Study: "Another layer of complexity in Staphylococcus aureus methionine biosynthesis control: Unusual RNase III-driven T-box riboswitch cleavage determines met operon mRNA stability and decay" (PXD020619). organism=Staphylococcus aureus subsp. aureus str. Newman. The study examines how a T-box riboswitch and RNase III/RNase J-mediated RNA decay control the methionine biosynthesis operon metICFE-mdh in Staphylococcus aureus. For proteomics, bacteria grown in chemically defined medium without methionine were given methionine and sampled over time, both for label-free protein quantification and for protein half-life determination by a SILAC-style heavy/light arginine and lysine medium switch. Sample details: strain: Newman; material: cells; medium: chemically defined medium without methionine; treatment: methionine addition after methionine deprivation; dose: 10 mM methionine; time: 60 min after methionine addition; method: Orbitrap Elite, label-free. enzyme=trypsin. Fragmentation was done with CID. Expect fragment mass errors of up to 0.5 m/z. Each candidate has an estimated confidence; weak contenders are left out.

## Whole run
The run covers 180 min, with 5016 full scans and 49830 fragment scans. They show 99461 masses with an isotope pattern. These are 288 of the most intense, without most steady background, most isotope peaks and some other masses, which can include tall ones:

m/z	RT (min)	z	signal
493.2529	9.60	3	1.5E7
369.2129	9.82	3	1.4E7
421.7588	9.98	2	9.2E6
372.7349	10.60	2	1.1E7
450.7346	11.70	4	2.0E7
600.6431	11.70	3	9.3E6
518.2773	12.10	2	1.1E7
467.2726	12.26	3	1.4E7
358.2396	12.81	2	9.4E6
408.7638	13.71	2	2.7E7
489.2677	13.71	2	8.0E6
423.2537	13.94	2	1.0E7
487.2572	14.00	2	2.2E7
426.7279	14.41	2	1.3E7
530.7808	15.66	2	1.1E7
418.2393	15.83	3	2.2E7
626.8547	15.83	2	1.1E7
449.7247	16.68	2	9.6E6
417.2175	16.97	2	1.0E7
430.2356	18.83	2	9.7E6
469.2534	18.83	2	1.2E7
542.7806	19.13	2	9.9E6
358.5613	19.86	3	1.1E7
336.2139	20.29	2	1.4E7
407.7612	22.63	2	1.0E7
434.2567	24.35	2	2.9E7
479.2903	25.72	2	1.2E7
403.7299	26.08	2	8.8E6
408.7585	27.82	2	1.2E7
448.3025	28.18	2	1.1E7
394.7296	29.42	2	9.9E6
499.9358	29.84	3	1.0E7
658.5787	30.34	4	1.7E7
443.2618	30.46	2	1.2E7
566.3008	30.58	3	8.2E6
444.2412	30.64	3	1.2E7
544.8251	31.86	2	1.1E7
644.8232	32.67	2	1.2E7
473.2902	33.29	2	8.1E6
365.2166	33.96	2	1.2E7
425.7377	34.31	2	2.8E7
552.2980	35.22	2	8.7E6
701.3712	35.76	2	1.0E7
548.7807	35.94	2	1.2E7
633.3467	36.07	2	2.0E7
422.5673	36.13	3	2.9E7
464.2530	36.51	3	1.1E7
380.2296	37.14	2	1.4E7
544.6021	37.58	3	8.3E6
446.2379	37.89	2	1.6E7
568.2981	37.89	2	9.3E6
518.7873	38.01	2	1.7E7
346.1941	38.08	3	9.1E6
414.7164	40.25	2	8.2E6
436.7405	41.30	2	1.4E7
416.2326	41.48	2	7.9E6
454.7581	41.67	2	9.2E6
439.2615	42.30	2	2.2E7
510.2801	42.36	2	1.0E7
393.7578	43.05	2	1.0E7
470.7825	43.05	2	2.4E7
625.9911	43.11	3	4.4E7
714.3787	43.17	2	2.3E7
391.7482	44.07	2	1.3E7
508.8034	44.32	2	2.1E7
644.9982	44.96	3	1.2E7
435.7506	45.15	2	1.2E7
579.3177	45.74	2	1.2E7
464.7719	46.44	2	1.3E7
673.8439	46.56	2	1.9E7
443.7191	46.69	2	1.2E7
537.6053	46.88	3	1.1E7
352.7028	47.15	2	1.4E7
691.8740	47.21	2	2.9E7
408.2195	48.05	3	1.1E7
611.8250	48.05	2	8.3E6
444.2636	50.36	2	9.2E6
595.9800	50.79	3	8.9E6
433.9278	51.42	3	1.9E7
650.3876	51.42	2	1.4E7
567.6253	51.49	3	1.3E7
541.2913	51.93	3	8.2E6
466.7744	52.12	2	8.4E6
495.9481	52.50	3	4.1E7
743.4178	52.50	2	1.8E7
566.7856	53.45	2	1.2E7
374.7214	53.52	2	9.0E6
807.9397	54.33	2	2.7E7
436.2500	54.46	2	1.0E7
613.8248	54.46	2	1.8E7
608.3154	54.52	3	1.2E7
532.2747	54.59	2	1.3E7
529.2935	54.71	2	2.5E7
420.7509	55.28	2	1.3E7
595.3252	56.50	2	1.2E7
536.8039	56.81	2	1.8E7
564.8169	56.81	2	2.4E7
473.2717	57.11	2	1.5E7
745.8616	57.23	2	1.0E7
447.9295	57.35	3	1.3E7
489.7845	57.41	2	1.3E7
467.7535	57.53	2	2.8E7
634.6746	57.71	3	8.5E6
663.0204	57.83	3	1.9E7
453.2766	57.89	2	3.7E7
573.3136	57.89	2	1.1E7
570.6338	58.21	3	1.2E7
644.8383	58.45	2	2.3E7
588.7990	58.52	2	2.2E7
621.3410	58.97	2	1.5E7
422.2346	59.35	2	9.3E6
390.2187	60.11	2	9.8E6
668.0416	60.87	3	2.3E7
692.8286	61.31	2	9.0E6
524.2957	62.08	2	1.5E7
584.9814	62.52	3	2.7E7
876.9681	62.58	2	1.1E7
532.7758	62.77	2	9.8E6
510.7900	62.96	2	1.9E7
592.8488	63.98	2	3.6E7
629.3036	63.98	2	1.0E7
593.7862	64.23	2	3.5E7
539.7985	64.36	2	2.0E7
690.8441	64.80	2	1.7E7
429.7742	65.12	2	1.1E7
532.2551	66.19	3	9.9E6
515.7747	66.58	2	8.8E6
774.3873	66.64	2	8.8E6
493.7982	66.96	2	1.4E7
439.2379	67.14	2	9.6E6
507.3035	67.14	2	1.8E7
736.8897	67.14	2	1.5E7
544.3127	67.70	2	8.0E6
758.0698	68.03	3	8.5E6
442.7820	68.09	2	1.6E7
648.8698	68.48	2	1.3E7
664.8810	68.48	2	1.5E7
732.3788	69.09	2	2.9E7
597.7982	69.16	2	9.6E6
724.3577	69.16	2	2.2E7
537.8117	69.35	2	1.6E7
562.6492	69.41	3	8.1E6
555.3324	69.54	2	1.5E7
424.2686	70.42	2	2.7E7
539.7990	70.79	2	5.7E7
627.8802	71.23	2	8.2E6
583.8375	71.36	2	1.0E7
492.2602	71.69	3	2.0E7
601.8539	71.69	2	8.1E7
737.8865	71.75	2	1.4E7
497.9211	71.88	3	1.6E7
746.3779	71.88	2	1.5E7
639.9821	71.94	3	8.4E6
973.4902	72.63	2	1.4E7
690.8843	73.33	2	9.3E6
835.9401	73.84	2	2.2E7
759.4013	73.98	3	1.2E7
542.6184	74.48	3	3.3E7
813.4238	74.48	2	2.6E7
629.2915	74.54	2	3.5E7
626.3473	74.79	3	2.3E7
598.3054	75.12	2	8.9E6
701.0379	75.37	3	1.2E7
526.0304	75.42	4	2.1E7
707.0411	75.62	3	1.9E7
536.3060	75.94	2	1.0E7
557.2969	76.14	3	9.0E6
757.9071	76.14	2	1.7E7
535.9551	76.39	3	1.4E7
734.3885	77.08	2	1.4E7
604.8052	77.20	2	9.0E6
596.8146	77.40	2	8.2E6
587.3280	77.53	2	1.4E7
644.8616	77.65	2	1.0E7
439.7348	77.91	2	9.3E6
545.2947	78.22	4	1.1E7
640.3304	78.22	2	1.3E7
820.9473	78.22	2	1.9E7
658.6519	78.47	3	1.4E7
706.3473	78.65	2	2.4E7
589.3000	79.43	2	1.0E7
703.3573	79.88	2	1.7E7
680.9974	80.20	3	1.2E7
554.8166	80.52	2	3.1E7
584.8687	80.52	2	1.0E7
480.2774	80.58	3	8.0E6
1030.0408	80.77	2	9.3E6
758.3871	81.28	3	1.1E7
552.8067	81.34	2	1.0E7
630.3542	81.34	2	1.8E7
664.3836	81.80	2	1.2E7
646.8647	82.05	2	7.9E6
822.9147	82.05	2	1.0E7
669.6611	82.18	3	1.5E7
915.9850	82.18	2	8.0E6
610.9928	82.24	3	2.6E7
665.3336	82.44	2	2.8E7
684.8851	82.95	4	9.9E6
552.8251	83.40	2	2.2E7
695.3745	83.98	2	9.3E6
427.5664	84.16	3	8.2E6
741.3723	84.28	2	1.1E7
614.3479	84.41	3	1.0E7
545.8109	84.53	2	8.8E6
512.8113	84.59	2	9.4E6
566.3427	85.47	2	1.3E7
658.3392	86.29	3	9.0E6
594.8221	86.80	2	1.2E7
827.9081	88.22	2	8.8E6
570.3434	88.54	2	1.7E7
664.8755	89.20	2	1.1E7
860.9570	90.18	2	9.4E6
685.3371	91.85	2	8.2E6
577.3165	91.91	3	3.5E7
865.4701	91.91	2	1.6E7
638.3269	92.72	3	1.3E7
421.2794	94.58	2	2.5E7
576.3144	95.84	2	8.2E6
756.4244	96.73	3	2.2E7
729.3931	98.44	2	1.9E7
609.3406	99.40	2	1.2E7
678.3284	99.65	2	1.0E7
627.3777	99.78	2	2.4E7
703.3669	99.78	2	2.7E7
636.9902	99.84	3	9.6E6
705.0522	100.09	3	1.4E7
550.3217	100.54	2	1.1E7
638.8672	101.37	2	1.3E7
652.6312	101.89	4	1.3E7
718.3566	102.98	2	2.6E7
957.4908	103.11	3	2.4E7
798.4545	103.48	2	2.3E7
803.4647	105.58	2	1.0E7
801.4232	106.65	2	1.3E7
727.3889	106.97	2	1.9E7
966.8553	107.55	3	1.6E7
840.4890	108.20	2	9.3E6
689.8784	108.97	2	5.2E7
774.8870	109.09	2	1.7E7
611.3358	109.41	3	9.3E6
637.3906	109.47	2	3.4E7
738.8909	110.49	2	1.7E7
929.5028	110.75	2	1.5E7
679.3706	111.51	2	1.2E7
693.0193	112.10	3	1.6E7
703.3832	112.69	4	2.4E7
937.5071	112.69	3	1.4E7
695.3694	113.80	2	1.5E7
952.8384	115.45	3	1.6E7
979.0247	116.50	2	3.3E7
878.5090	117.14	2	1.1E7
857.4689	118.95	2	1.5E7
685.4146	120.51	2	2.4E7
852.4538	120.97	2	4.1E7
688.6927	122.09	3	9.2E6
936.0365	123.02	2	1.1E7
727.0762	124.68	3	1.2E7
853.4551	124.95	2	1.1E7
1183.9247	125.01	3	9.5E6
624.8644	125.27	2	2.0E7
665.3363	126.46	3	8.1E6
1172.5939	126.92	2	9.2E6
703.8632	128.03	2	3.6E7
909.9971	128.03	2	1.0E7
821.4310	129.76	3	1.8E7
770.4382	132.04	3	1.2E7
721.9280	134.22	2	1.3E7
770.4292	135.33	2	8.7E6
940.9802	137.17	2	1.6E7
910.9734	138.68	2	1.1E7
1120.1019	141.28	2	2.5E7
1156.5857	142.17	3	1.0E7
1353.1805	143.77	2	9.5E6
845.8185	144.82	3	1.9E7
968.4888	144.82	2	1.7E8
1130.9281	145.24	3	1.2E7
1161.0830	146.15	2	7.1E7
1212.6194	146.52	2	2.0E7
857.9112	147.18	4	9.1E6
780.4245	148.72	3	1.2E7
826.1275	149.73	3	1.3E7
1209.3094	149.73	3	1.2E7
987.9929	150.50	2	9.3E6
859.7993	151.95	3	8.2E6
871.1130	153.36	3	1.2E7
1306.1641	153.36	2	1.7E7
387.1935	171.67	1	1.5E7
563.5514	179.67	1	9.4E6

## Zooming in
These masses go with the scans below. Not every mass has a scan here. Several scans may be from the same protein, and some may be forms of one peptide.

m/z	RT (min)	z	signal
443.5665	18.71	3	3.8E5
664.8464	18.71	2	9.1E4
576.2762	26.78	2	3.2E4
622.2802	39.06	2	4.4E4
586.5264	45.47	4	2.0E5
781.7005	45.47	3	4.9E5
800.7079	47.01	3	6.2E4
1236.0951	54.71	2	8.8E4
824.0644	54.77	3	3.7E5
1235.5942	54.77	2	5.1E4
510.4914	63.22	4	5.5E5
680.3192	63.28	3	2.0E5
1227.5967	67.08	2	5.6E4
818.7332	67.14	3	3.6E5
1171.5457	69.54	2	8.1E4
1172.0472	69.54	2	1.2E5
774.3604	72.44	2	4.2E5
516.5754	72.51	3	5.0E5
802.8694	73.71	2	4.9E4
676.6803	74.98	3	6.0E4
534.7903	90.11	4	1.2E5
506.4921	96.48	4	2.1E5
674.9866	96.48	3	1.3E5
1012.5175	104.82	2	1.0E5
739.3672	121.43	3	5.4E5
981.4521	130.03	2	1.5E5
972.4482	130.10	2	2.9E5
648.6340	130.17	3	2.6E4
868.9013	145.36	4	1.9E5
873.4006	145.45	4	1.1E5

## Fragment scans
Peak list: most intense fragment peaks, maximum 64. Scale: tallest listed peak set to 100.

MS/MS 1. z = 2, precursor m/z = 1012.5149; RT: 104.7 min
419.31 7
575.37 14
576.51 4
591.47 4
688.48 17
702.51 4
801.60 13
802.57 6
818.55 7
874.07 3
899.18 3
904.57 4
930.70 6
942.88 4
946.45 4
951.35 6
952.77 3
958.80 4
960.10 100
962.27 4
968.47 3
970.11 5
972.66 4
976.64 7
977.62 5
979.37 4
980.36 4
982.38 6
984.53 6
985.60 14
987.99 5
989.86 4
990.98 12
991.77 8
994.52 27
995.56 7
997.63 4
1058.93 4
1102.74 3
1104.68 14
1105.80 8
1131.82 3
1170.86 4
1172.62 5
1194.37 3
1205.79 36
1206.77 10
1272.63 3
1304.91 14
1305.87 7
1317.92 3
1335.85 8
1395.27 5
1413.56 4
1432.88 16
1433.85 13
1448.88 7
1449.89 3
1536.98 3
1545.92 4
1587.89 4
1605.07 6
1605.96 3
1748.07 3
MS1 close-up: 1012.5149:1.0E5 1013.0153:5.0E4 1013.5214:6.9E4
Potential peptides:
#1 YISNIQVTSSEILGVEDR as its M+1 isotope, probability 80%
#2 YISNIQ[Deamidated]VTSSEILGVEDR, probability 5%
Either deamidation, or the instrument picked a heavier isotope.
Matched peaks, taking the likeliest candidate: y3 = 419.31; y5 = 575.37; y5 iso1 = 576.51; b5 = 591.47; y6 = 688.48; b6-NH3 = 702.51; y7 = 801.60; y7 iso1 = 802.57; b7 = 818.55; y16++ = 874.07; y10 = 1104.68; y10 iso1 = 1105.80; y11 = 1205.79; y11 iso1 = 1206.77; y12 = 1304.91; y12 iso1 = 1305.87; b12-H2O = 1317.92; b12 = 1335.85; y13 = 1432.88; y13 iso1 = 1433.85; b13 = 1448.88; b13 iso1 = 1449.89; y14 = 1545.92; b15-NH3 = 1587.89; b15 = 1605.07; b15 iso1 = 1605.96

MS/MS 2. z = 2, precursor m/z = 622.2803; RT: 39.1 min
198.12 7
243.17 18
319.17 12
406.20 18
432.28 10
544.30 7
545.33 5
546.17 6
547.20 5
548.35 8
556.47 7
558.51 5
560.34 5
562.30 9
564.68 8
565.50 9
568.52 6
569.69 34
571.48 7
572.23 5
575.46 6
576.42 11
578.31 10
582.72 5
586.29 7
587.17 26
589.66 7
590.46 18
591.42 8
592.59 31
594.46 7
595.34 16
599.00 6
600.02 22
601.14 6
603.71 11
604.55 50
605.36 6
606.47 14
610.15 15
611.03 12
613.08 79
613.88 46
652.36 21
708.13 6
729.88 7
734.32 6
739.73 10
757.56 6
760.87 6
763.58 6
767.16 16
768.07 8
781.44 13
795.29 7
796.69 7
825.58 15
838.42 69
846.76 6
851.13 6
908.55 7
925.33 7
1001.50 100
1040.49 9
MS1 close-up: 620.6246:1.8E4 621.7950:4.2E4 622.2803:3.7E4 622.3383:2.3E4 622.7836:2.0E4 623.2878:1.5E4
Potential peptides:
#1 [Carbamidomethyl]-GQYGEGYIDGK, probability 80%
Matched peaks: b2 = 243.17; y3 = 319.17; b3 = 406.20; y4 = 432.28; y10++ = 565.50; y5-NH3 = 578.31; y5 = 595.34; precursor-H2O++ = 613.08; y6 = 652.36; y7 = 781.44; b7-NH3 = 795.29; y8 = 838.42; b8-NH3 = 908.55; b8 = 925.33; y9 = 1001.50; b9 = 1040.49

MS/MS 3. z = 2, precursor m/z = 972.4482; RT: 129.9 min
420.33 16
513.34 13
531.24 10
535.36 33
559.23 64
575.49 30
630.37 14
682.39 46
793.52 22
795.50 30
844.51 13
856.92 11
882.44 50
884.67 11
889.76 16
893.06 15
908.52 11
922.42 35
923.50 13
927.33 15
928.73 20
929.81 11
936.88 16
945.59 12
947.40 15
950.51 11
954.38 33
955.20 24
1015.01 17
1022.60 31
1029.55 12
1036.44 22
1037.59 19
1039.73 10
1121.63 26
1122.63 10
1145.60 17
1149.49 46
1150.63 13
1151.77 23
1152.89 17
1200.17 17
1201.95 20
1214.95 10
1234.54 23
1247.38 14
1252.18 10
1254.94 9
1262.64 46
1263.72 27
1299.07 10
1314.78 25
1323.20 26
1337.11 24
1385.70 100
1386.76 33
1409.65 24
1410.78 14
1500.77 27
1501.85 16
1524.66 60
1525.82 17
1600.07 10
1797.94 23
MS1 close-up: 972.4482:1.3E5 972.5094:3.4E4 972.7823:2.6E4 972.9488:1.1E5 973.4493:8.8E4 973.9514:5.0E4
Potential peptides:
#1 M[Oxidation]NT[Dehydrated]VDAYENLLFDC[Carbamidomethyl]LK, probability 85%
Matched peaks: y3 = 420.33; a5 = 531.24; y4 = 535.36; b5 = 559.23; b6 = 630.37; y5 = 682.39; b7 = 793.52; y6 = 795.50; y7 = 908.52; b8 = 922.42; b8 iso1 = 923.50; y8 = 1022.60; b9 = 1036.44; b10 = 1149.49; b10 iso1 = 1150.63; y9 = 1151.77; y9 iso1 = 1152.89; b11 = 1262.64; b11 iso1 = 1263.72; y10 = 1314.78; y11 = 1385.70; y11 iso1 = 1386.76; b12 = 1409.65; b12 iso1 = 1410.78; y12 = 1500.77; y12 iso1 = 1501.85; b13 = 1524.66; b13 iso1 = 1525.82; b15 = 1797.94

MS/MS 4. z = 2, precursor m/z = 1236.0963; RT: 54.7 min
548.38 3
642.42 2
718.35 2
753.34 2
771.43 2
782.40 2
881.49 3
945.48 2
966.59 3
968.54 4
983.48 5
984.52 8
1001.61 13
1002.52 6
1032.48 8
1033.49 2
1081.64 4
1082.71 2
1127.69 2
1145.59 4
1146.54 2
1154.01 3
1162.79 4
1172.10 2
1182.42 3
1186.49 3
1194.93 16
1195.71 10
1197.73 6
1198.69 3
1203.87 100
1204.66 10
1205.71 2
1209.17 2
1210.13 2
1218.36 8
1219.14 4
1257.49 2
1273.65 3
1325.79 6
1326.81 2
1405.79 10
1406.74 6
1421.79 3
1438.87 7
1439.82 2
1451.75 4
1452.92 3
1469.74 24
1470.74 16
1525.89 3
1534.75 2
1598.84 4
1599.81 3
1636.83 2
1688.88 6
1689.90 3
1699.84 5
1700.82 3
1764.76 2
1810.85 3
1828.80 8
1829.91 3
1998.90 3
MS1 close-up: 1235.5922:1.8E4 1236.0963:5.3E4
Potential peptides:
#1 KNTQGIETEPVQLSYSM[Oxidation]SAQDK as its M+1 isotope, probability 99%
Matched peaks: y5 = 548.38; b6 = 642.42; b7 = 771.43; y7 = 782.40; y8 = 945.48; b9-H2O = 983.48; b9-NH3 = 984.52; b9 = 1001.61; b9 iso1 = 1002.52; y9 = 1032.48; y9 iso1 = 1033.49; b10-NH3 = 1081.64; b10-NH3 iso1 = 1082.71; y10 = 1145.59; y10 iso1 = 1146.54; b11 = 1197.73; b11 iso1 = 1198.69; y11 = 1273.65; b12 = 1325.79; b12 iso1 = 1326.81; b13-NH3 = 1421.79; b13 = 1438.87; b13 iso1 = 1439.82; y13-H2O = 1451.75; y13-H2O iso1 = 1452.92; y13 = 1469.74; y13 iso1 = 1470.74; b14 = 1525.89; y14 = 1598.84; y14 iso1 = 1599.81; b15 = 1688.88; b15 iso1 = 1689.90; y15 = 1699.84; y15 iso1 = 1700.82; y16-H2O = 1810.85; y16 = 1828.80; y16 iso1 = 1829.91

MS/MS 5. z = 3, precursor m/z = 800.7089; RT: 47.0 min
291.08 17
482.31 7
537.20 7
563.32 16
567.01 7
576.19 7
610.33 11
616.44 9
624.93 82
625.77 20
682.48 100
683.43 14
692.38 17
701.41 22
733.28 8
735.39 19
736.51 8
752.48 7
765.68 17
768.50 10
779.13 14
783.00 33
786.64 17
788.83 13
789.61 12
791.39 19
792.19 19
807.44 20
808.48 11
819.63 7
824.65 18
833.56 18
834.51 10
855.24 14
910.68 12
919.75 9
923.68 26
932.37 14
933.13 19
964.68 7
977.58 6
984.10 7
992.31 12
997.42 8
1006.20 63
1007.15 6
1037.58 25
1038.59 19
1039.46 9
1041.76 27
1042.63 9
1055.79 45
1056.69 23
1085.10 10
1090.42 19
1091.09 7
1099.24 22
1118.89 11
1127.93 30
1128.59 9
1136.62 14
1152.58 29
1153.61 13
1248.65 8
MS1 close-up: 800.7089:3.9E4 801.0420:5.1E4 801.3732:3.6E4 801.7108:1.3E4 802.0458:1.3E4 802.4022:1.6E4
Potential peptides:
#1 [Carbamidomethyl]-AYRDEDRVADDSNTPTFVSGK, probability 85%
Matched peaks: y3 = 291.08; b7++ = 482.31; y5 = 537.20; b4 = 563.32; b10++ = 624.93; b11++ = 682.48; b5 = 692.38; b19+++ = 733.28; y7 = 735.39; y7 iso1 = 736.51; b13++ = 783.00; b6 = 807.44; b6 iso1 = 808.48; y8-NH3 = 819.63; b14++ = 833.56; y16++ = 855.24; y17++ = 919.75; b16-H2O++ = 923.68; b16++ or y9-H2O = 932.37; b17++ = 1006.20; y10 = 1037.58; y10 iso1 = 1038.59; b18++ = 1055.79; b19++ = 1099.24; b20++ = 1127.93; y20++ = 1136.62; y11 = 1152.58; y11 iso1 = 1153.61; b10 = 1248.65

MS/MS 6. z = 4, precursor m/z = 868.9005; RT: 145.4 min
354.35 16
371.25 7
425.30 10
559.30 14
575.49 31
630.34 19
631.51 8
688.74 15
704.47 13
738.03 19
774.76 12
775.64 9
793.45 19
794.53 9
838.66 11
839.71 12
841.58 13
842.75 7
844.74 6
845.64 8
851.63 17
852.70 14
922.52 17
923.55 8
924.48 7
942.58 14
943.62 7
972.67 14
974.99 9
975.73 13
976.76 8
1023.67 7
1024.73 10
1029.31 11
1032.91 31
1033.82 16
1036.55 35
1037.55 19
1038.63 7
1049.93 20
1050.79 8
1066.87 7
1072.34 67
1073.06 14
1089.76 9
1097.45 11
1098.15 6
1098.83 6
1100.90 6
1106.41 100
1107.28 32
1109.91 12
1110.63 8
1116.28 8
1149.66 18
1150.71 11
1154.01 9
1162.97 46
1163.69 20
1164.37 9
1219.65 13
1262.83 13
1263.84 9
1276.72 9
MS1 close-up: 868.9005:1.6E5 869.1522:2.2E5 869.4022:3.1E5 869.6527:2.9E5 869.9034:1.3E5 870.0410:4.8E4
Potential peptides:
#1 M[Oxidation]NTVD[Dehydrated]AYENLLFDC[Carbamidomethyl]LKGDATNFTHWEELK, probability 40%
#2 M[Oxidation]NT[Dehydrated]VDAYENLLFDC[Carbamidomethyl]LKGDATNFTHWEELK, probability 40%
#3 M[Oxidation]NTVDAYE[Dehydrated]NLLFDC[Carbamidomethyl]LKGDATNFTHWEELK, probability 5%
Same sequence; the site is what is uncertain.
Matched peaks, taking the likeliest candidate: b5 = 559.30; b10++ = 575.49; b6 = 630.34; b6 iso1 = 631.51; y11++ or y17+++ = 688.74; y5 = 704.47; y18+++ = 738.03; b7 = 793.45; b7 iso1 = 794.53; y14++ = 838.66; y6 = 841.58; y6 iso1 = 842.75; b8 = 922.52; b8 iso1 = 923.55; y7 = 942.58; y7 iso1 = 943.62; y16++ = 974.99; y17-H2O++ = 1023.67; y17++ = 1032.91; b9 = 1036.55; b9 iso1 = 1037.55; b18++ = 1049.93; y8 = 1089.76; y18++ = 1106.41; b10 = 1149.66; b10 iso1 = 1150.71; y19++ = 1162.97; b11 = 1262.83; b11 iso1 = 1263.84

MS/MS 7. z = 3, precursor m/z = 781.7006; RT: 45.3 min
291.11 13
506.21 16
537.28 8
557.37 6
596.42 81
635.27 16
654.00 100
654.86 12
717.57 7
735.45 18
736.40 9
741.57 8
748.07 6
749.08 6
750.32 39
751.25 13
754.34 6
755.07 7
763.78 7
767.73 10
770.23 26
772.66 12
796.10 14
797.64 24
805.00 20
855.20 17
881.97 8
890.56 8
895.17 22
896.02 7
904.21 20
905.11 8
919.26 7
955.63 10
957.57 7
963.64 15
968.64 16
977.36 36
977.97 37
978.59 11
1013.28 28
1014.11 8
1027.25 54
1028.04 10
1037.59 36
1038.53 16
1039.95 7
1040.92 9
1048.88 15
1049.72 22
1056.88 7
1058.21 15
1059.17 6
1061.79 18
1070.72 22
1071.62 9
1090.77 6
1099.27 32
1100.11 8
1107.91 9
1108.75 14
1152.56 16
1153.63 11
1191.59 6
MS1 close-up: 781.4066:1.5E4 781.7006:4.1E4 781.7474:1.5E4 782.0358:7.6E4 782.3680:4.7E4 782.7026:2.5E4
Against scan 5, this peptide measures about 57.02 Da lighter. The peaks in common include scan 5's y3, y5, y7, y10, y11 and y16++. Moved by the same mass, divided by the ion's charge: that scan's b4 to 506.21, b5 to 635.27, b6 to 750.32, b10 to 1191.59, b10++ to 596.42.
Potential peptides:
#1 AYRDEDRVADDSNTPTFVSGK, probability 98%
Matched peaks: y3 = 291.11; b4 = 506.21; y5 = 537.28; b10++ = 596.42; b5 = 635.27; b11++ = 654.00; y7 = 735.45; y7 iso1 = 736.40; b6 = 750.32; b6 iso1 = 751.25; b13++ = 754.34; b14-H2O++ = 796.10; y15++ = 797.64; b14++ = 805.00; y16++ = 855.20; b16++ = 904.21; b17++ or y18++ = 977.36; b18++ = 1027.25; y10 = 1037.59; y10 iso1 = 1038.53; b19++ = 1070.72; b20++ = 1099.27; y11 = 1152.56; y11 iso1 = 1153.63; b10 = 1191.59

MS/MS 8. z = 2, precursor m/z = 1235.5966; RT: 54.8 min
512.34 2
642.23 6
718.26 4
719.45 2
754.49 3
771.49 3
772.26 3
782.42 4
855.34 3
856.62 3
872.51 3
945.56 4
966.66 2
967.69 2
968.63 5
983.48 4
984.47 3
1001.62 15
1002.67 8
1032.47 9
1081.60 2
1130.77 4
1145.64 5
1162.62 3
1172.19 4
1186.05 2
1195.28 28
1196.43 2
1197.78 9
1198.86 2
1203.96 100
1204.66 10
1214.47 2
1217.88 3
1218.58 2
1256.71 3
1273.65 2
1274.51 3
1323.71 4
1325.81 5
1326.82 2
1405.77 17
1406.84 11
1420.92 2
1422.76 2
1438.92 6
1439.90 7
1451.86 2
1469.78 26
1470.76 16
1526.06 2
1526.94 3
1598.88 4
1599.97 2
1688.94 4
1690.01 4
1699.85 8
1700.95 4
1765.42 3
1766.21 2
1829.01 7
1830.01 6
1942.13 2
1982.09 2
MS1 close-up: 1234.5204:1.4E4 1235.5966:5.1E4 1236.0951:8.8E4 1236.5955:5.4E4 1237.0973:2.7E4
Potential peptides:
#1 KNTQGIETEPVQLSYSM[Oxidation]SAQDK, probability 99%
Matched peaks: b5-NH3 = 512.34; b7-NH3 = 754.49; b7 = 771.49; y7 = 782.42; b8 = 872.51; y8 = 945.56; b9 = 1001.62; b9 iso1 = 1002.67; y9 = 1032.47; b10-NH3 = 1081.60; y10 = 1145.64; b11 = 1197.78; b11 iso1 = 1198.86; y11-NH3 = 1256.71; y11 = 1273.65; b12 = 1325.81; b12 iso1 = 1326.82; b13-H2O = 1420.92; b13 = 1438.92; y13-H2O = 1451.86; y13 = 1469.78; y13 iso1 = 1470.76; y14 = 1598.88; y14 iso1 = 1599.97; b15 = 1688.94; b15 iso1 = 1690.01; y15 = 1699.85; y15 iso1 = 1700.95; y16 = 1829.01; y16 iso1 = 1830.01; y17 = 1942.13

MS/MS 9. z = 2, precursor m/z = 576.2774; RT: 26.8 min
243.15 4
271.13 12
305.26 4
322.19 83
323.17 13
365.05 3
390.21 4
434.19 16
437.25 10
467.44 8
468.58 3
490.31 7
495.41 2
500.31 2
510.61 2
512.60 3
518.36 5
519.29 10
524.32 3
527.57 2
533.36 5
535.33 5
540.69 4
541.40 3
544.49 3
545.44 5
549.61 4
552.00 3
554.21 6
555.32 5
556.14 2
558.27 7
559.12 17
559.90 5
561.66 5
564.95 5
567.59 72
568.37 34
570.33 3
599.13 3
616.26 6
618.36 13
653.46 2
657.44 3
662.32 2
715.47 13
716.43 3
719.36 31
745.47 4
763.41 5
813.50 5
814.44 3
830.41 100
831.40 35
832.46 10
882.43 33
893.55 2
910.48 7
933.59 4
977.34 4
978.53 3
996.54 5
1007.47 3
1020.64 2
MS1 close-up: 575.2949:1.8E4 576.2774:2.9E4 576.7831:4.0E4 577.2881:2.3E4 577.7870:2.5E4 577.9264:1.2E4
Potential peptides:
#1 RDITNDDFR, probability 45%
Matched peaks: y2-NH3 = 305.26; y2 = 322.19; y3 = 437.25; y4-NH3 = 535.33; precursor-H2O++ = 567.59; b6 = 715.47; b6 iso1 = 716.43; b7 = 830.41; b7 iso1 = 831.40

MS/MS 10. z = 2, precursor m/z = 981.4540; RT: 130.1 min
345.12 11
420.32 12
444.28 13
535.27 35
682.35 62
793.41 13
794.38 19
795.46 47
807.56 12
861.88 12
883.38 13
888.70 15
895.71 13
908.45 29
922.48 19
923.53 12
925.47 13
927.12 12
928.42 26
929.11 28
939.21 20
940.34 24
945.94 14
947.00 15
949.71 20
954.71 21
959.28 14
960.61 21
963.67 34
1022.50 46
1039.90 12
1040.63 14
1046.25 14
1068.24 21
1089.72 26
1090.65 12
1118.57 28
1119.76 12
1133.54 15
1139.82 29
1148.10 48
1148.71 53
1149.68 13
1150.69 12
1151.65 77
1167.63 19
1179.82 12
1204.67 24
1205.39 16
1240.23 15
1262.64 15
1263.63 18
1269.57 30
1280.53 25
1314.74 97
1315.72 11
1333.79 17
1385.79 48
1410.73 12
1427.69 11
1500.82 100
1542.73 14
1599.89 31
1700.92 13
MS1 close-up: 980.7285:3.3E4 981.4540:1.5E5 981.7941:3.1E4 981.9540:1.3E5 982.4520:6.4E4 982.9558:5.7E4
Against scan 3, the neutral mass is about 18.01 Da heavier. Recurring here: scan 3's y5, y6, y7, y8, y9, y10, y11 and y12. Moved by the same mass: scan 3's b8 to 940.34, b10 to 1167.63, b11 to 1280.53, b12 to 1427.69, b13 to 1542.73.
Potential peptides:
#1 M[Oxidation]NTVDAYENLLFDC[Carbamidomethyl]LK, probability 99%
Matched peaks: b3-H2O = 345.12; y3 = 420.32; b4-H2O = 444.28; y4 = 535.27; y5 = 682.35; b7-H2O = 793.41; b7-NH3 = 794.38; y6 = 795.46; y7 = 908.45; b8-H2O = 922.48; b8-H2O iso1 = 923.53; b8 = 940.34; y8 = 1022.50; y9-H2O = 1133.54; y9 = 1151.65; b10 = 1167.63; b11-H2O = 1262.64; b11-NH3 = 1263.63; b11 = 1280.53; y10 = 1314.74; y10 iso1 = 1315.72; y11 = 1385.79; b12-NH3 = 1410.73; b12 = 1427.69; y12 = 1500.82; b13 = 1542.73; y13 = 1599.89; y14 = 1700.92

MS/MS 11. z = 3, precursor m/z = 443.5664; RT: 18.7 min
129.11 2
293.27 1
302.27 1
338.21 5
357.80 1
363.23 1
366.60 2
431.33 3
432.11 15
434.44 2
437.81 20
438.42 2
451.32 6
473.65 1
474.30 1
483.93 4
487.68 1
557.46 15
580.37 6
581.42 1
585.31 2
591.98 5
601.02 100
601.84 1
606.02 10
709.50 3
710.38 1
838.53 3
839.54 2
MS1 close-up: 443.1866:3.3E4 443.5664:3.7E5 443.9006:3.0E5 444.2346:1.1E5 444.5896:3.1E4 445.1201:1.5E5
Potential peptides:
#1 KSFKEEEIYR, probability 99%
Matched peaks: y2 = 338.21; b3 = 363.23; y3-NH3 = 434.44; precursor-H2O+++ = 437.81; y3 = 451.32; y7++ = 483.93; y8++ = 557.46; y4 = 580.37; y4 iso1 = 581.42; y9-H2O++ = 591.98; y9++ = 601.02; y5 = 709.50; y5 iso1 = 710.38; y6 = 838.53

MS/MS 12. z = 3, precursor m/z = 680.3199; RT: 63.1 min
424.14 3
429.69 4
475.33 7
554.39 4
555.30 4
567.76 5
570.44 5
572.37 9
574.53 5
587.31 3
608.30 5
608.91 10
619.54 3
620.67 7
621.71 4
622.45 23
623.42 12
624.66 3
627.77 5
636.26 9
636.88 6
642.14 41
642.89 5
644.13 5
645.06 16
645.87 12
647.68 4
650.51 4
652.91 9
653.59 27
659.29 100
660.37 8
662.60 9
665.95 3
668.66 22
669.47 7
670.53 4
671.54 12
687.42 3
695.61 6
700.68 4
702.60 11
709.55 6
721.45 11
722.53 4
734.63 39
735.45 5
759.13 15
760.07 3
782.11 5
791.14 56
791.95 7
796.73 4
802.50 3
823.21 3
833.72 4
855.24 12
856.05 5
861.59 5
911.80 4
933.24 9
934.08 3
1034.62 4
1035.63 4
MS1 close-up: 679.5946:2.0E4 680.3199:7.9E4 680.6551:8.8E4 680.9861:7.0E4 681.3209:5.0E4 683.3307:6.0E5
Potential peptides:
#1 DTNKIDAFM[Oxidation]EHVFYHR, probability 99%
Matched peaks: y3 = 475.33; b5-H2O = 554.39; b5 = 572.37; y4 = 622.45; y4 iso1 = 623.42; b6 = 687.42; y5 = 721.45; y5 iso1 = 722.53; y11++ = 734.63; y12++ = 791.14; y13++ = 855.24; b15++ = 933.24

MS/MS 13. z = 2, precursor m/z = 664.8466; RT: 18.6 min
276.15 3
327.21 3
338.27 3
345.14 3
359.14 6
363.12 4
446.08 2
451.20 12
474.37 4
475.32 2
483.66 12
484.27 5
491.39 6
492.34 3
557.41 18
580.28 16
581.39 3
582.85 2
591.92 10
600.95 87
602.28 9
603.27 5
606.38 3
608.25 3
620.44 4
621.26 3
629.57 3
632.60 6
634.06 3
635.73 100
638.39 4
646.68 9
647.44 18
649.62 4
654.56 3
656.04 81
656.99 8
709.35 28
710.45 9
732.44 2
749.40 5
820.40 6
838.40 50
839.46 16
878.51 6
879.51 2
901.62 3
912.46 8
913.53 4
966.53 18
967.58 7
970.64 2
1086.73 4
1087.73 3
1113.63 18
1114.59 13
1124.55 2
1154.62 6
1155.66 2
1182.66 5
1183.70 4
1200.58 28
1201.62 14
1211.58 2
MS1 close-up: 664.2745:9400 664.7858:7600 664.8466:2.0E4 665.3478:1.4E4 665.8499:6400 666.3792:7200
The same neutral mass as scan 11, at another charge and at about the same time. Recurring here: scan 11's y2, y3, y4, y5, y6, y7++, y8++ and y9++.
Potential peptides:
#1 KSFKEEEIYR, probability 99%
Matched peaks: y2 = 338.27; b3-H2O = 345.14; b3 = 363.12; y3 = 451.20; b4-NH3 = 474.37; y7++ = 483.66; b4 = 491.39; y8++ = 557.41; y4 = 580.28; y4 iso1 = 581.39; y9-H2O++ = 591.92; y9++ = 600.95; b5-H2O = 602.28; b5 = 620.44; precursor-H2O++ = 656.04; y5 = 709.35; y5 iso1 = 710.45; b6-NH3 = 732.44; b6 = 749.40; y6-H2O = 820.40; y6 = 838.40; y6 iso1 = 839.46; b7 = 878.51; b7 iso1 = 879.51; y7 = 966.53; y7 iso1 = 967.58; y8 = 1113.63; y8 iso1 = 1114.59; b9 = 1154.62; b9 iso1 = 1155.66; y9-H2O = 1182.66; y9-H2O iso1 = 1183.70; y9 = 1200.58; y9 iso1 = 1201.62

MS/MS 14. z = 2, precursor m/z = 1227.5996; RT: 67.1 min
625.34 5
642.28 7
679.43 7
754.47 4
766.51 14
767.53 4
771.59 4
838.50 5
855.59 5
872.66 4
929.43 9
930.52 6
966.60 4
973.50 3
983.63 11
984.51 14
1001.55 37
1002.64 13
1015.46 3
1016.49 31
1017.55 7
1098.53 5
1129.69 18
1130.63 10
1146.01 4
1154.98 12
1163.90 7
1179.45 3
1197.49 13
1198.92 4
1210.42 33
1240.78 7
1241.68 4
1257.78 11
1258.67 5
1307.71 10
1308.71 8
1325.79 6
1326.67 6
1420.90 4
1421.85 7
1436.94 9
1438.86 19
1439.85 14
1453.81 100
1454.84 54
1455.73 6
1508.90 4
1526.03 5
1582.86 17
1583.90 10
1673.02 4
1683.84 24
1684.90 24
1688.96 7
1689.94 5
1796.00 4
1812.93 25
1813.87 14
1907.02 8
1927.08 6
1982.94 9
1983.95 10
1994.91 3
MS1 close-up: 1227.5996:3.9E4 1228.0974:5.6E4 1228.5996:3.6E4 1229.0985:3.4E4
Relative to scan 8, this peptide measures about 15.99 Da lighter. Shared peaks include scan 8's b7, b8, b9, b12, b13 and b15. Moved by the same mass: that scan's y7 to 766.51, y8 to 929.43, y9 to 1016.49, y10 to 1129.69, y11 to 1257.78.
Potential peptides:
#1 KNTQGIETEPVQLSYSMSAQDK, probability 99%
Matched peaks: b6-NH3 = 625.34; y6 = 679.43; b7-NH3 = 754.47; y7 = 766.51; y7 iso1 = 767.53; b7 = 771.59; b8-NH3 = 855.59; b8 = 872.66; y8 = 929.43; y8 iso1 = 930.52; a9 = 973.50; b9-H2O = 983.63; b9-NH3 = 984.51; b9 = 1001.55; b9 iso1 = 1002.64; y9 = 1016.49; y9 iso1 = 1017.55; b10 = 1098.53; y10 = 1129.69; y10 iso1 = 1130.63; y11-NH3 = 1240.78; y11-NH3 iso1 = 1241.68; y11 = 1257.78; y11 iso1 = 1258.67; b12-H2O = 1307.71; b12 = 1325.79; b12 iso1 = 1326.67; b13-H2O = 1420.90; b13-NH3 = 1421.85; b13 = 1438.86; b13 iso1 = 1439.85; y13 = 1453.81; y13 iso1 = 1454.84; b14-NH3 = 1508.90; y14 = 1582.86; y14 iso1 = 1583.90; y15 = 1683.84; y15 iso1 = 1684.90; b15 = 1688.96; b15 iso1 = 1689.94; y16-NH3 = 1796.00; y16 = 1812.93; y16 iso1 = 1813.87; b17 = 1907.02; y18 = 1982.94; y18 iso1 = 1983.95

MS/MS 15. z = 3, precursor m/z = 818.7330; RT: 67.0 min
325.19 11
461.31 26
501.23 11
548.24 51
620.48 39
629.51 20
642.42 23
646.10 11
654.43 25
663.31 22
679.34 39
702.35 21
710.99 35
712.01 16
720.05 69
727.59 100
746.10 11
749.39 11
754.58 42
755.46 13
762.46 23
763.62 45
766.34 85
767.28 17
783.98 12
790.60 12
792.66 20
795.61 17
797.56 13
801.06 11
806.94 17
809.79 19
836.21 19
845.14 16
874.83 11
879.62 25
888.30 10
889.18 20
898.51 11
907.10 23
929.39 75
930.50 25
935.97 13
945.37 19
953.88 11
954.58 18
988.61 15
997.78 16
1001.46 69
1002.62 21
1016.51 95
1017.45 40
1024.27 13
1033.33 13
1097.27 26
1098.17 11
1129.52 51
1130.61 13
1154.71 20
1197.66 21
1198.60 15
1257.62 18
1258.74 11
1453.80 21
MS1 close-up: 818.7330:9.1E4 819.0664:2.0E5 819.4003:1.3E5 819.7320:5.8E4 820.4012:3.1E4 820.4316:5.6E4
The same neutral mass as scan 14, in a different charge state and at about the same time. The peaks in common include scan 14's b9, y6, y7, y8, y9, y10, y11 and y13.
Potential peptides:
#1 KNTQGIETEPVQLSYSMSAQDK, probability 99%
Matched peaks: y4 = 461.31; b9++ or a5 = 501.23; y5 = 548.24; y11-H2O++ = 620.48; y11++ = 629.51; b6 = 642.42; b12-H2O++ = 654.43; b12++ = 663.31; y6 = 679.34; b13-H2O++ = 710.99; b13++ = 720.05; y13++ = 727.59; b14-H2O++ = 754.58; b14++ = 763.62; y7 = 766.34; y7 iso1 = 767.28; b15++ = 845.14; b16-H2O++ = 879.62; b16++ = 888.30; y16++ = 907.10; y8 = 929.39; y8 iso1 = 930.50; b17++ = 953.88; b18-H2O++ = 988.61; b18++ = 997.78; b9 = 1001.46; b9 iso1 = 1002.62; y9 = 1016.51; y9 iso1 = 1017.45; b19++ = 1033.33; b20++ = 1097.27; y10 = 1129.52; y10 iso1 = 1130.61; b21++ or y21-H2O++ = 1154.71; b11 = 1197.66; b11 iso1 = 1198.60; y11 = 1257.62; y11 iso1 = 1258.74; y13 = 1453.80

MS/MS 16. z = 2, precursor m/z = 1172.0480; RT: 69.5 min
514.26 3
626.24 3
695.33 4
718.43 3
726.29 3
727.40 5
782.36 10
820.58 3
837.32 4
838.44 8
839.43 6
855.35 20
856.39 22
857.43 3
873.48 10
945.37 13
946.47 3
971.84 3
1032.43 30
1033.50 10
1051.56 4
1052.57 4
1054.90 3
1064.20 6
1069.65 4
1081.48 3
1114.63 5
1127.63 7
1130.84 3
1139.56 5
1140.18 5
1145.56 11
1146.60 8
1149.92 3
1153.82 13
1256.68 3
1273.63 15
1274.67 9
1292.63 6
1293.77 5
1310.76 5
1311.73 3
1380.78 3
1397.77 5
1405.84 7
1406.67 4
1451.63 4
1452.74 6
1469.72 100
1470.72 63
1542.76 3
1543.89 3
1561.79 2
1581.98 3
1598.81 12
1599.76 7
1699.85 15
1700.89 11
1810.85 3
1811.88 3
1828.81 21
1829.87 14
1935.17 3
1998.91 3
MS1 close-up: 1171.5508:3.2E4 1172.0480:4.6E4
Potential peptides:
#1 NTQGIETEPVQLSYSM[Oxidation]SAQDK as its M+1 isotope, probability 99%
Matched peaks: b5 = 514.26; b6-NH3 = 626.24; y6 = 695.33; b7-NH3 = 727.40; y7 = 782.36; b8-H2O = 855.35; b8-NH3 = 856.39; b8-NH3 iso1 = 857.43; b8 = 873.48; y8 = 945.37; y8 iso1 = 946.47; y9 = 1032.43; y9 iso1 = 1033.50; b10-H2O = 1051.56; b10-NH3 = 1052.57; y19++ = 1064.20; b10 = 1069.65; y20++ = 1114.63; y10-H2O = 1127.63; y10 = 1145.56; y10 iso1 = 1146.60; y11 = 1273.63; y11 iso1 = 1274.67; b12-H2O = 1292.63; b12 = 1310.76; b12 iso1 = 1311.73; b13-NH3 = 1380.78; b13 = 1397.77; y13-H2O = 1451.63; y13-NH3 = 1452.74; y13 = 1469.72; y13 iso1 = 1470.72; b14-H2O = 1542.76; y14 = 1598.81; y14 iso1 = 1599.76; y15 = 1699.85; y15 iso1 = 1700.89; y16-H2O = 1810.85; y16 = 1828.81; y16 iso1 = 1829.87; y18 = 1998.91

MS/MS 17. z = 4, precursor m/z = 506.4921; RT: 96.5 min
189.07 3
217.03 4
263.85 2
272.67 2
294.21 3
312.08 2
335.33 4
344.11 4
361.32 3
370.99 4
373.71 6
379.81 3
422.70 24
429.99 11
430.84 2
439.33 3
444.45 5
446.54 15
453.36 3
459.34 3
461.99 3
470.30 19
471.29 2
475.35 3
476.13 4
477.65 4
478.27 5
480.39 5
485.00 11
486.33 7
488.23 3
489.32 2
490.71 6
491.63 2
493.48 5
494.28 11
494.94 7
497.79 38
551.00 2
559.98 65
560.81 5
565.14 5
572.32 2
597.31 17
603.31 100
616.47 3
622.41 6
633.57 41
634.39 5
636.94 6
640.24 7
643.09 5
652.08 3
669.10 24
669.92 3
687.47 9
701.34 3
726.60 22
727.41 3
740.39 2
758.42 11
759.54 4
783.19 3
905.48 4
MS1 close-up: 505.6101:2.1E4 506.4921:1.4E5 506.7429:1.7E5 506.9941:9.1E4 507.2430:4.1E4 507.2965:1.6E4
Relative to scan 12, the neutral mass is about 16.00 Da lighter. Recurring here: that scan's b5, b6, y3 and y4. Moved by the same mass, divided by the ion's charge: that scan's y11++ to 726.60.
Potential peptides:
#1 DTNKIDAFMEHVFYHR, probability 99%
Matched peaks: b2 = 217.03; y9+++ = 422.70; y6++ = 429.99; y10+++ = 446.54; b4 = 459.34; y3 = 475.35; y11+++ = 485.00; y7++ = 494.28; y8++ = 559.98; b5 = 572.32; y14+++ = 603.31; y4 = 622.41; y9++ = 633.57; y10++ = 669.10; b6 = 687.47; y11++ = 726.60; b7 = 758.42; b7 iso1 = 759.54; b8 = 905.48

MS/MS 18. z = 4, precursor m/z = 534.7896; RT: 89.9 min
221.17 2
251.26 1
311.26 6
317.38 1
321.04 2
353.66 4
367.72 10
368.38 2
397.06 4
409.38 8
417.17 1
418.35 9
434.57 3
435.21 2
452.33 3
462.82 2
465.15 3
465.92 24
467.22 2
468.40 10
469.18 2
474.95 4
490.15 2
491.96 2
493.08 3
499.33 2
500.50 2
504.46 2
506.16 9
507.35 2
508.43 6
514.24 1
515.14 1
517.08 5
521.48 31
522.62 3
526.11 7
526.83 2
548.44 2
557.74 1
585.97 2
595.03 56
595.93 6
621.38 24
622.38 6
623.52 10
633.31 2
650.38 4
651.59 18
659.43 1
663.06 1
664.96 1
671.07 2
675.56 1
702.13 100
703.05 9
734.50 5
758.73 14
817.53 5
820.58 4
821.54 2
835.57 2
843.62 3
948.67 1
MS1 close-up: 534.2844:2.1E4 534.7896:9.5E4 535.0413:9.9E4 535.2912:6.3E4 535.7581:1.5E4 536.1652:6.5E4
Potential peptides:
#1 HIPC[Carbamidomethyl]LITIFGATGDLSHRK, probability 99%
Matched peaks: b5++ = 311.26; b6++ = 367.72; b7-H2O++ = 409.38; b7++ = 418.35; b8-H2O++ = 465.92; y13+++ = 468.40; b8++ = 474.95; y9++ = 493.08; y14+++ = 506.16; b4 = 508.43; y10++ = 521.48; b9++ = 548.44; y11++ = 595.03; b5 = 621.38; y5-NH3 or y17-H2O+++ = 623.52; y12++ = 651.59; y13++ = 702.13; b6 = 734.50; y14++ = 758.73; b7-H2O = 817.53; b7 = 835.57

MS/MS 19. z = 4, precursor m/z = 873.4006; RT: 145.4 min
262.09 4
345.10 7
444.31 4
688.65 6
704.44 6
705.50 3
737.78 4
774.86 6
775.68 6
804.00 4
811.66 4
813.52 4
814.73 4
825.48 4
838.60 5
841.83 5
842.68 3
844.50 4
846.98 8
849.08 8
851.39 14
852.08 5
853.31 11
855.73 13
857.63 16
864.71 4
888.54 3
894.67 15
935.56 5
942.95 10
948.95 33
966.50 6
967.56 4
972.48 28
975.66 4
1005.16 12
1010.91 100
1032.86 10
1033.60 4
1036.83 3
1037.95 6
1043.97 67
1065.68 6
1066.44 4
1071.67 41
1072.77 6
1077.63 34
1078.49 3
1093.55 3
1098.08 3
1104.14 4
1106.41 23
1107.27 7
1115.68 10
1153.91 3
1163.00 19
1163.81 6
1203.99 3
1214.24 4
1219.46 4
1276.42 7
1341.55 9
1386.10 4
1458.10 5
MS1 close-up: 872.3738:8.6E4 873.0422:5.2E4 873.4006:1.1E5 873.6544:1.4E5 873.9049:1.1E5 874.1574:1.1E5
Potential peptides:
#1 M[Oxidation]NTVDAYENLLFDC[Carbamidomethyl]LKGDATNFTHWEELK, probability 99%
Matched peaks: b2 = 262.09; b3-H2O = 345.10; y5 = 704.44; y5 iso1 = 705.50; y14++ = 838.60; y21+++ = 851.39; b14++ = 852.08; b16++ or y24+++ = 972.48; y25+++ = 1010.91; y17++ = 1032.86; y26+++ = 1043.97; y27+++ = 1077.63; y18++ = 1106.41; b28+++ or y28+++ = 1115.68; y19++ = 1163.00

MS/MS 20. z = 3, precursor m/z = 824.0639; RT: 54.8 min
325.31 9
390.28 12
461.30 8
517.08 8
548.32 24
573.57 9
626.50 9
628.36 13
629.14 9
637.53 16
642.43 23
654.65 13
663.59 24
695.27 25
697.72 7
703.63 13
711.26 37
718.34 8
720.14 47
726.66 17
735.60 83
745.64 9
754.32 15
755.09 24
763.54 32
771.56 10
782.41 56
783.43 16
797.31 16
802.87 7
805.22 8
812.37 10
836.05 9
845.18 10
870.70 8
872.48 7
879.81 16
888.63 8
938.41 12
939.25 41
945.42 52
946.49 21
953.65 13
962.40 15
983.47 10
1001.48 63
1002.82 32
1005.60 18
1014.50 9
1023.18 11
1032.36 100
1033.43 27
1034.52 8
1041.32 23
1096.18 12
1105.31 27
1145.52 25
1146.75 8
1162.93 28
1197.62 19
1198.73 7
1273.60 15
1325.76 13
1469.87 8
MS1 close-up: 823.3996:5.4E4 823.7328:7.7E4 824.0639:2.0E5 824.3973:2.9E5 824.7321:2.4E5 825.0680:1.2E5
The same neutral mass as scan 8, at another charge and at about the same time. The peaks in common include that scan's b11, b12, y7, y8, y9, y10, y11 and y13.
Potential peptides:
#1 KNTQGIETEPVQLSYSM[Oxidation]SAQDK, probability 99%
Matched peaks: y3 = 390.28; y4 = 461.30; y9++ = 517.08; y5 = 548.32; y10++ = 573.57; y11-H2O++ = 628.36; y11++ = 637.53; b6 = 642.43; b12++ = 663.59; y6 = 695.27; b13++ = 720.14; y13++ = 735.60; b7-NH3 or b14-H2O++ = 754.32; b14++ = 763.54; y7 = 782.41; y7 iso1 = 783.43; b15-H2O++ = 836.05; b15++ = 845.18; b8 = 872.48; b16++ = 888.63; y8 = 945.42; y8 iso1 = 946.49; b17++ or y17-H2O++ = 962.40; b9-H2O = 983.47; b9 = 1001.48; b18++ = 1005.60; y9-H2O = 1014.50; y9 = 1032.36; y9 iso1 = 1033.43; b19++ = 1041.32; b20-H2O++ = 1096.18; b20++ = 1105.31; y10 = 1145.52; b11 = 1197.62; b11 iso1 = 1198.73; y11 = 1273.60; b12 = 1325.76; y13 = 1469.87

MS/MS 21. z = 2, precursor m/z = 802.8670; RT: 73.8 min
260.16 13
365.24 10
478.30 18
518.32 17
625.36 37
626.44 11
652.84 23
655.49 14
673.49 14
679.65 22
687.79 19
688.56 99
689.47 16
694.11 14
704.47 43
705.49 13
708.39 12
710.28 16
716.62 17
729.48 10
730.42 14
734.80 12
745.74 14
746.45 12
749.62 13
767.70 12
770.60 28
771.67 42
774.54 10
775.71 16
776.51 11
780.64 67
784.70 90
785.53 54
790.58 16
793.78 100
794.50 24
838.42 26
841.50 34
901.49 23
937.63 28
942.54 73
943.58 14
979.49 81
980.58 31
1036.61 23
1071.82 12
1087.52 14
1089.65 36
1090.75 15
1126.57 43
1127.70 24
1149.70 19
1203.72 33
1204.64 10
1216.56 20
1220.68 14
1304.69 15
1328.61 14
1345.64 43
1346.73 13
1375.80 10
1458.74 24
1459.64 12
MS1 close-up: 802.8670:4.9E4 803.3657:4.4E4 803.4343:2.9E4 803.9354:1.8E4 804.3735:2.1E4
Potential peptides:
#1 [Carbamidomethyl]-GDATNFTHWEELK, probability 65%
#2 GD[Carbamidomethyl]ATNFTHWEELK, probability 10%
Same sequence; the site is what is uncertain.
Matched peaks, taking the likeliest candidate: y2 = 260.16; y4 = 518.32; y10++ = 652.84; b11++ = 673.49; y11++ = 688.56; y5 = 704.47; y5 iso1 = 705.49; b7-H2O = 746.45; precursor-H2O++ = 793.78; y6 = 841.50; b8 = 901.49; y7 = 942.54; y7 iso1 = 943.58; b9 = 1087.52; y8 = 1089.65; y8 iso1 = 1090.75; y9 = 1203.72; y9 iso1 = 1204.64; b10 = 1216.56; y10 = 1304.69; b11-NH3 = 1328.61; b11 = 1345.64; b11 iso1 = 1346.73; y11 = 1375.80; b12 = 1458.74; b12 iso1 = 1459.64

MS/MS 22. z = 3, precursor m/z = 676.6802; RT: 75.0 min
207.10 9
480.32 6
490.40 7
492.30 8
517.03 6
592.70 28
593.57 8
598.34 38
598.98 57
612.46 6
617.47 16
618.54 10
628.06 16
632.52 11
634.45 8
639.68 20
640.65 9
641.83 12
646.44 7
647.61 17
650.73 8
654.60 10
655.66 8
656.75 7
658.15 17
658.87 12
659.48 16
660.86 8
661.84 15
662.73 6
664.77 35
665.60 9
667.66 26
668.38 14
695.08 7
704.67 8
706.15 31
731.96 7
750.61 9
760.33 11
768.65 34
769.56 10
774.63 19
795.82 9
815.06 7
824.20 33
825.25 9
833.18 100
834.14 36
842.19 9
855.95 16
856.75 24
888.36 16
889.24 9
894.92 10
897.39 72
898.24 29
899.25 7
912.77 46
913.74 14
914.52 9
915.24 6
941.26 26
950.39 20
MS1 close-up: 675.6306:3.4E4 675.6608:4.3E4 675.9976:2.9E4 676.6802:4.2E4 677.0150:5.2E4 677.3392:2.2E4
Potential peptides:
#1 SFKEEEIYRIDHYLGK as its M+1 isotope, probability 99%
Matched peaks: a2 = 207.10; y4 = 480.32; b4 = 492.30; y14+++ = 598.34; y5 = 617.47; y10++ or b10-H2O++ = 639.68; y11-H2O++ = 695.08; b11++ = 706.15; y12++ = 768.65; b12++ = 774.63; y13++ = 833.18; b13++ = 855.95; y14++ = 897.39; b14++ = 912.77; b15++ = 941.26

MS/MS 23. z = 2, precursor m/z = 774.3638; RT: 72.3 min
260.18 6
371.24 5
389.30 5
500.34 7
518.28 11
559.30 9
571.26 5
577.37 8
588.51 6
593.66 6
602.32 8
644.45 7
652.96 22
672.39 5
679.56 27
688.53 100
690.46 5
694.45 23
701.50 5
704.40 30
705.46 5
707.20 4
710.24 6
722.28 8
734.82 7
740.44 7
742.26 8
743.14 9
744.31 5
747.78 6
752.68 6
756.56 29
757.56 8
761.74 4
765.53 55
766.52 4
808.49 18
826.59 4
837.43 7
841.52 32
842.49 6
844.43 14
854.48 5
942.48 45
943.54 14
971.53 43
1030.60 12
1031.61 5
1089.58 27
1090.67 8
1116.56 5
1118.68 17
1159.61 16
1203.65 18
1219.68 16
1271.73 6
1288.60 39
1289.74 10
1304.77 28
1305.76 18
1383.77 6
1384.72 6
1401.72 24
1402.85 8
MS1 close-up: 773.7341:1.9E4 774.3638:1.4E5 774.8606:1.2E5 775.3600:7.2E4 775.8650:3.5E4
Potential peptides:
#1 GDATNFTHWEELK, probability 99%
Matched peaks: y2 = 260.18; y3-H2O = 371.24; y3 = 389.30; y4-H2O = 500.34; y4 = 518.28; y9++ = 602.32; y10++ = 652.96; y11-H2O++ = 679.56; y11++ = 688.53; b7-NH3 = 690.46; y5 = 704.40; y5 iso1 = 705.46; precursor-H2O++ = 765.53; y6 = 841.52; y6 iso1 = 842.49; b8 = 844.43; y7 = 942.48; y7 iso1 = 943.54; b9 = 1030.60; b9 iso1 = 1031.61; y8 = 1089.58; y8 iso1 = 1090.67; b10 = 1159.61; y9 = 1203.65; b11 = 1288.60; b11 iso1 = 1289.74; y10 = 1304.77; y10 iso1 = 1305.76; b12-H2O = 1383.77; b12-NH3 = 1384.72; b12 = 1401.72; b12 iso1 = 1402.85

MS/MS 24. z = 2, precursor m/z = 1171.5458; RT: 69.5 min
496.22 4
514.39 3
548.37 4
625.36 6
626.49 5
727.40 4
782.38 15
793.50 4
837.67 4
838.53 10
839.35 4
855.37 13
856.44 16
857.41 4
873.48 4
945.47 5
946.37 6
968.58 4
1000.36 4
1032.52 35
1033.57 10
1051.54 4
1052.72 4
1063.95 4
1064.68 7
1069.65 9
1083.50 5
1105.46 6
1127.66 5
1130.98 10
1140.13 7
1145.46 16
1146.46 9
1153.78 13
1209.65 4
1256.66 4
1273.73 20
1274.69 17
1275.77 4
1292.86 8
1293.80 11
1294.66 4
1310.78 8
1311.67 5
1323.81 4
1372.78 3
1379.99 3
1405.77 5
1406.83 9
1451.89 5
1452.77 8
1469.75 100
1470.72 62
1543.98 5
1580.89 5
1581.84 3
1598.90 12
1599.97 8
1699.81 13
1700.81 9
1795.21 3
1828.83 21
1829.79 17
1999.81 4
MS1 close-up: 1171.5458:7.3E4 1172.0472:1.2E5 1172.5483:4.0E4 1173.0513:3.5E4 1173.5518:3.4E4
Relative to scan 20, the neutral mass is about 128.09 Da lighter. Shared peaks include that scan's y5, y7, y8, y9, y10, y11 and y13. Moved by the same mass: scan 20's b6 to 514.39 (b5 here), b9 to 873.48 (b8 here), b11 to 1069.65 (b10 here).
Potential peptides:
#1 NTQGIETEPVQLSYSM[Oxidation]SAQDK, probability 99%
Matched peaks: b5-H2O = 496.22; b5 = 514.39; y5 = 548.37; b6-H2O = 625.36; b7-NH3 = 727.40; y7 = 782.38; b8-H2O = 855.37; b8-NH3 = 856.44; b8-NH3 iso1 = 857.41; b8 = 873.48; y8 = 945.47; y9 = 1032.52; y9 iso1 = 1033.57; b10-H2O = 1051.54; b10-NH3 = 1052.72; b10 = 1069.65; y10-H2O = 1127.66; y10 = 1145.46; y10 iso1 = 1146.46; y11-NH3 = 1256.66; y11 = 1273.73; y11 iso1 = 1274.69; b12-H2O = 1292.86; b12-NH3 = 1293.80; b12-NH3 iso1 = 1294.66; b12 = 1310.78; b12 iso1 = 1311.67; y12 = 1372.78; y13-H2O = 1451.89; y13-NH3 = 1452.77; y13 = 1469.75; y13 iso1 = 1470.72; b14-NH3 = 1543.98; y14-H2O = 1580.89; y14 = 1598.90; y14 iso1 = 1599.97; y15 = 1699.81; y15 iso1 = 1700.81; y16 = 1828.83; y16 iso1 = 1829.79

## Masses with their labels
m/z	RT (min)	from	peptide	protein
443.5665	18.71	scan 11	KSFKEEEIYR	zwf
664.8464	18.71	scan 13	KSFKEEEIYR	zwf
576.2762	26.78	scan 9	RDITNDDFR (only a guess)	zwf, if the peptide is right
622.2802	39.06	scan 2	[Carbamidomethyl]-GQYGEGYIDGK (uncertain)	zwf, if the peptide is right
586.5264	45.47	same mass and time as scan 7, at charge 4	AYRDEDRVADDSNTPTFVSGK	zwf
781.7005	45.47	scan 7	AYRDEDRVADDSNTPTFVSGK	zwf
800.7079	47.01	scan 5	[Carbamidomethyl]-AYRDEDRVADDSNTPTFVSGK	zwf
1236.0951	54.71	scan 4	KNTQGIETEPVQLSYSM[Oxidation]SAQDK as its M+1 isotope	zwf
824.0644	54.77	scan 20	KNTQGIETEPVQLSYSM[Oxidation]SAQDK	zwf
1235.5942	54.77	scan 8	KNTQGIETEPVQLSYSM[Oxidation]SAQDK	zwf
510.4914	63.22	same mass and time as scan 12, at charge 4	DTNKIDAFM[Oxidation]EHVFYHR	zwf
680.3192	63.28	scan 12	DTNKIDAFM[Oxidation]EHVFYHR	zwf
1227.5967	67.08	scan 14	KNTQGIETEPVQLSYSMSAQDK	zwf
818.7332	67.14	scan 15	KNTQGIETEPVQLSYSMSAQDK	zwf
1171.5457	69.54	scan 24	NTQGIETEPVQLSYSM[Oxidation]SAQDK	zwf
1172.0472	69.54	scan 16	NTQGIETEPVQLSYSM[Oxidation]SAQDK as its M+1 isotope	zwf
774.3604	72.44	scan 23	GDATNFTHWEELK	zwf
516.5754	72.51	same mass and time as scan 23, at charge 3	GDATNFTHWEELK	zwf
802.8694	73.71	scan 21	[Carbamidomethyl]-GDATNFTHWEELK (uncertain)	zwf, if the peptide is right
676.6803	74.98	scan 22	SFKEEEIYRIDHYLGK as its M+1 isotope	zwf
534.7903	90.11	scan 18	HIPC[Carbamidomethyl]LITIFGATGDLSHRK	zwf
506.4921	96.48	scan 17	DTNKIDAFMEHVFYHR	zwf
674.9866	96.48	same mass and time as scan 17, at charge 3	DTNKIDAFMEHVFYHR	zwf
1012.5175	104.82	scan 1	YISNIQVTSSEILGVEDR as its M+1 isotope (uncertain)	zwf
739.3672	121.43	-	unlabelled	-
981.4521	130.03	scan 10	M[Oxidation]NTVDAYENLLFDC[Carbamidomethyl]LK	zwf
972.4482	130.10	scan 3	M[Oxidation]NT[Dehydrated]VDAYENLLFDC[Carbamidomethyl]LK	zwf
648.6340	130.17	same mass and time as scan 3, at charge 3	M[Oxidation]NT[Dehydrated]VDAYENLLFDC[Carbamidomethyl]LK	zwf
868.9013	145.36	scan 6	M[Oxidation]NTVD[Dehydrated]AYENLLFDC[Carbamidomethyl]LKGDATNFTHWEELK (site uncertain)	zwf
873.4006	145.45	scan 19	M[Oxidation]NTVDAYENLLFDC[Carbamidomethyl]LKGDATNFTHWEELK	zwf

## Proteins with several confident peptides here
- Scans 1, 3, 4, 5, 6, 7, 8, 10, 11, 12, 13, 14, 15, 16, 17, 18, 19, 20, 22, 23 and 24: 11 peptides of Glucose-6-phosphate 1-dehydrogenase (zwf, A0A0H3KGM7). These scans cover residues 7-25, 72-87, 170-186, 210-227, 305-325 and 395-445 of its 494 residues. Scans 2, 9 and 21 may belong here too.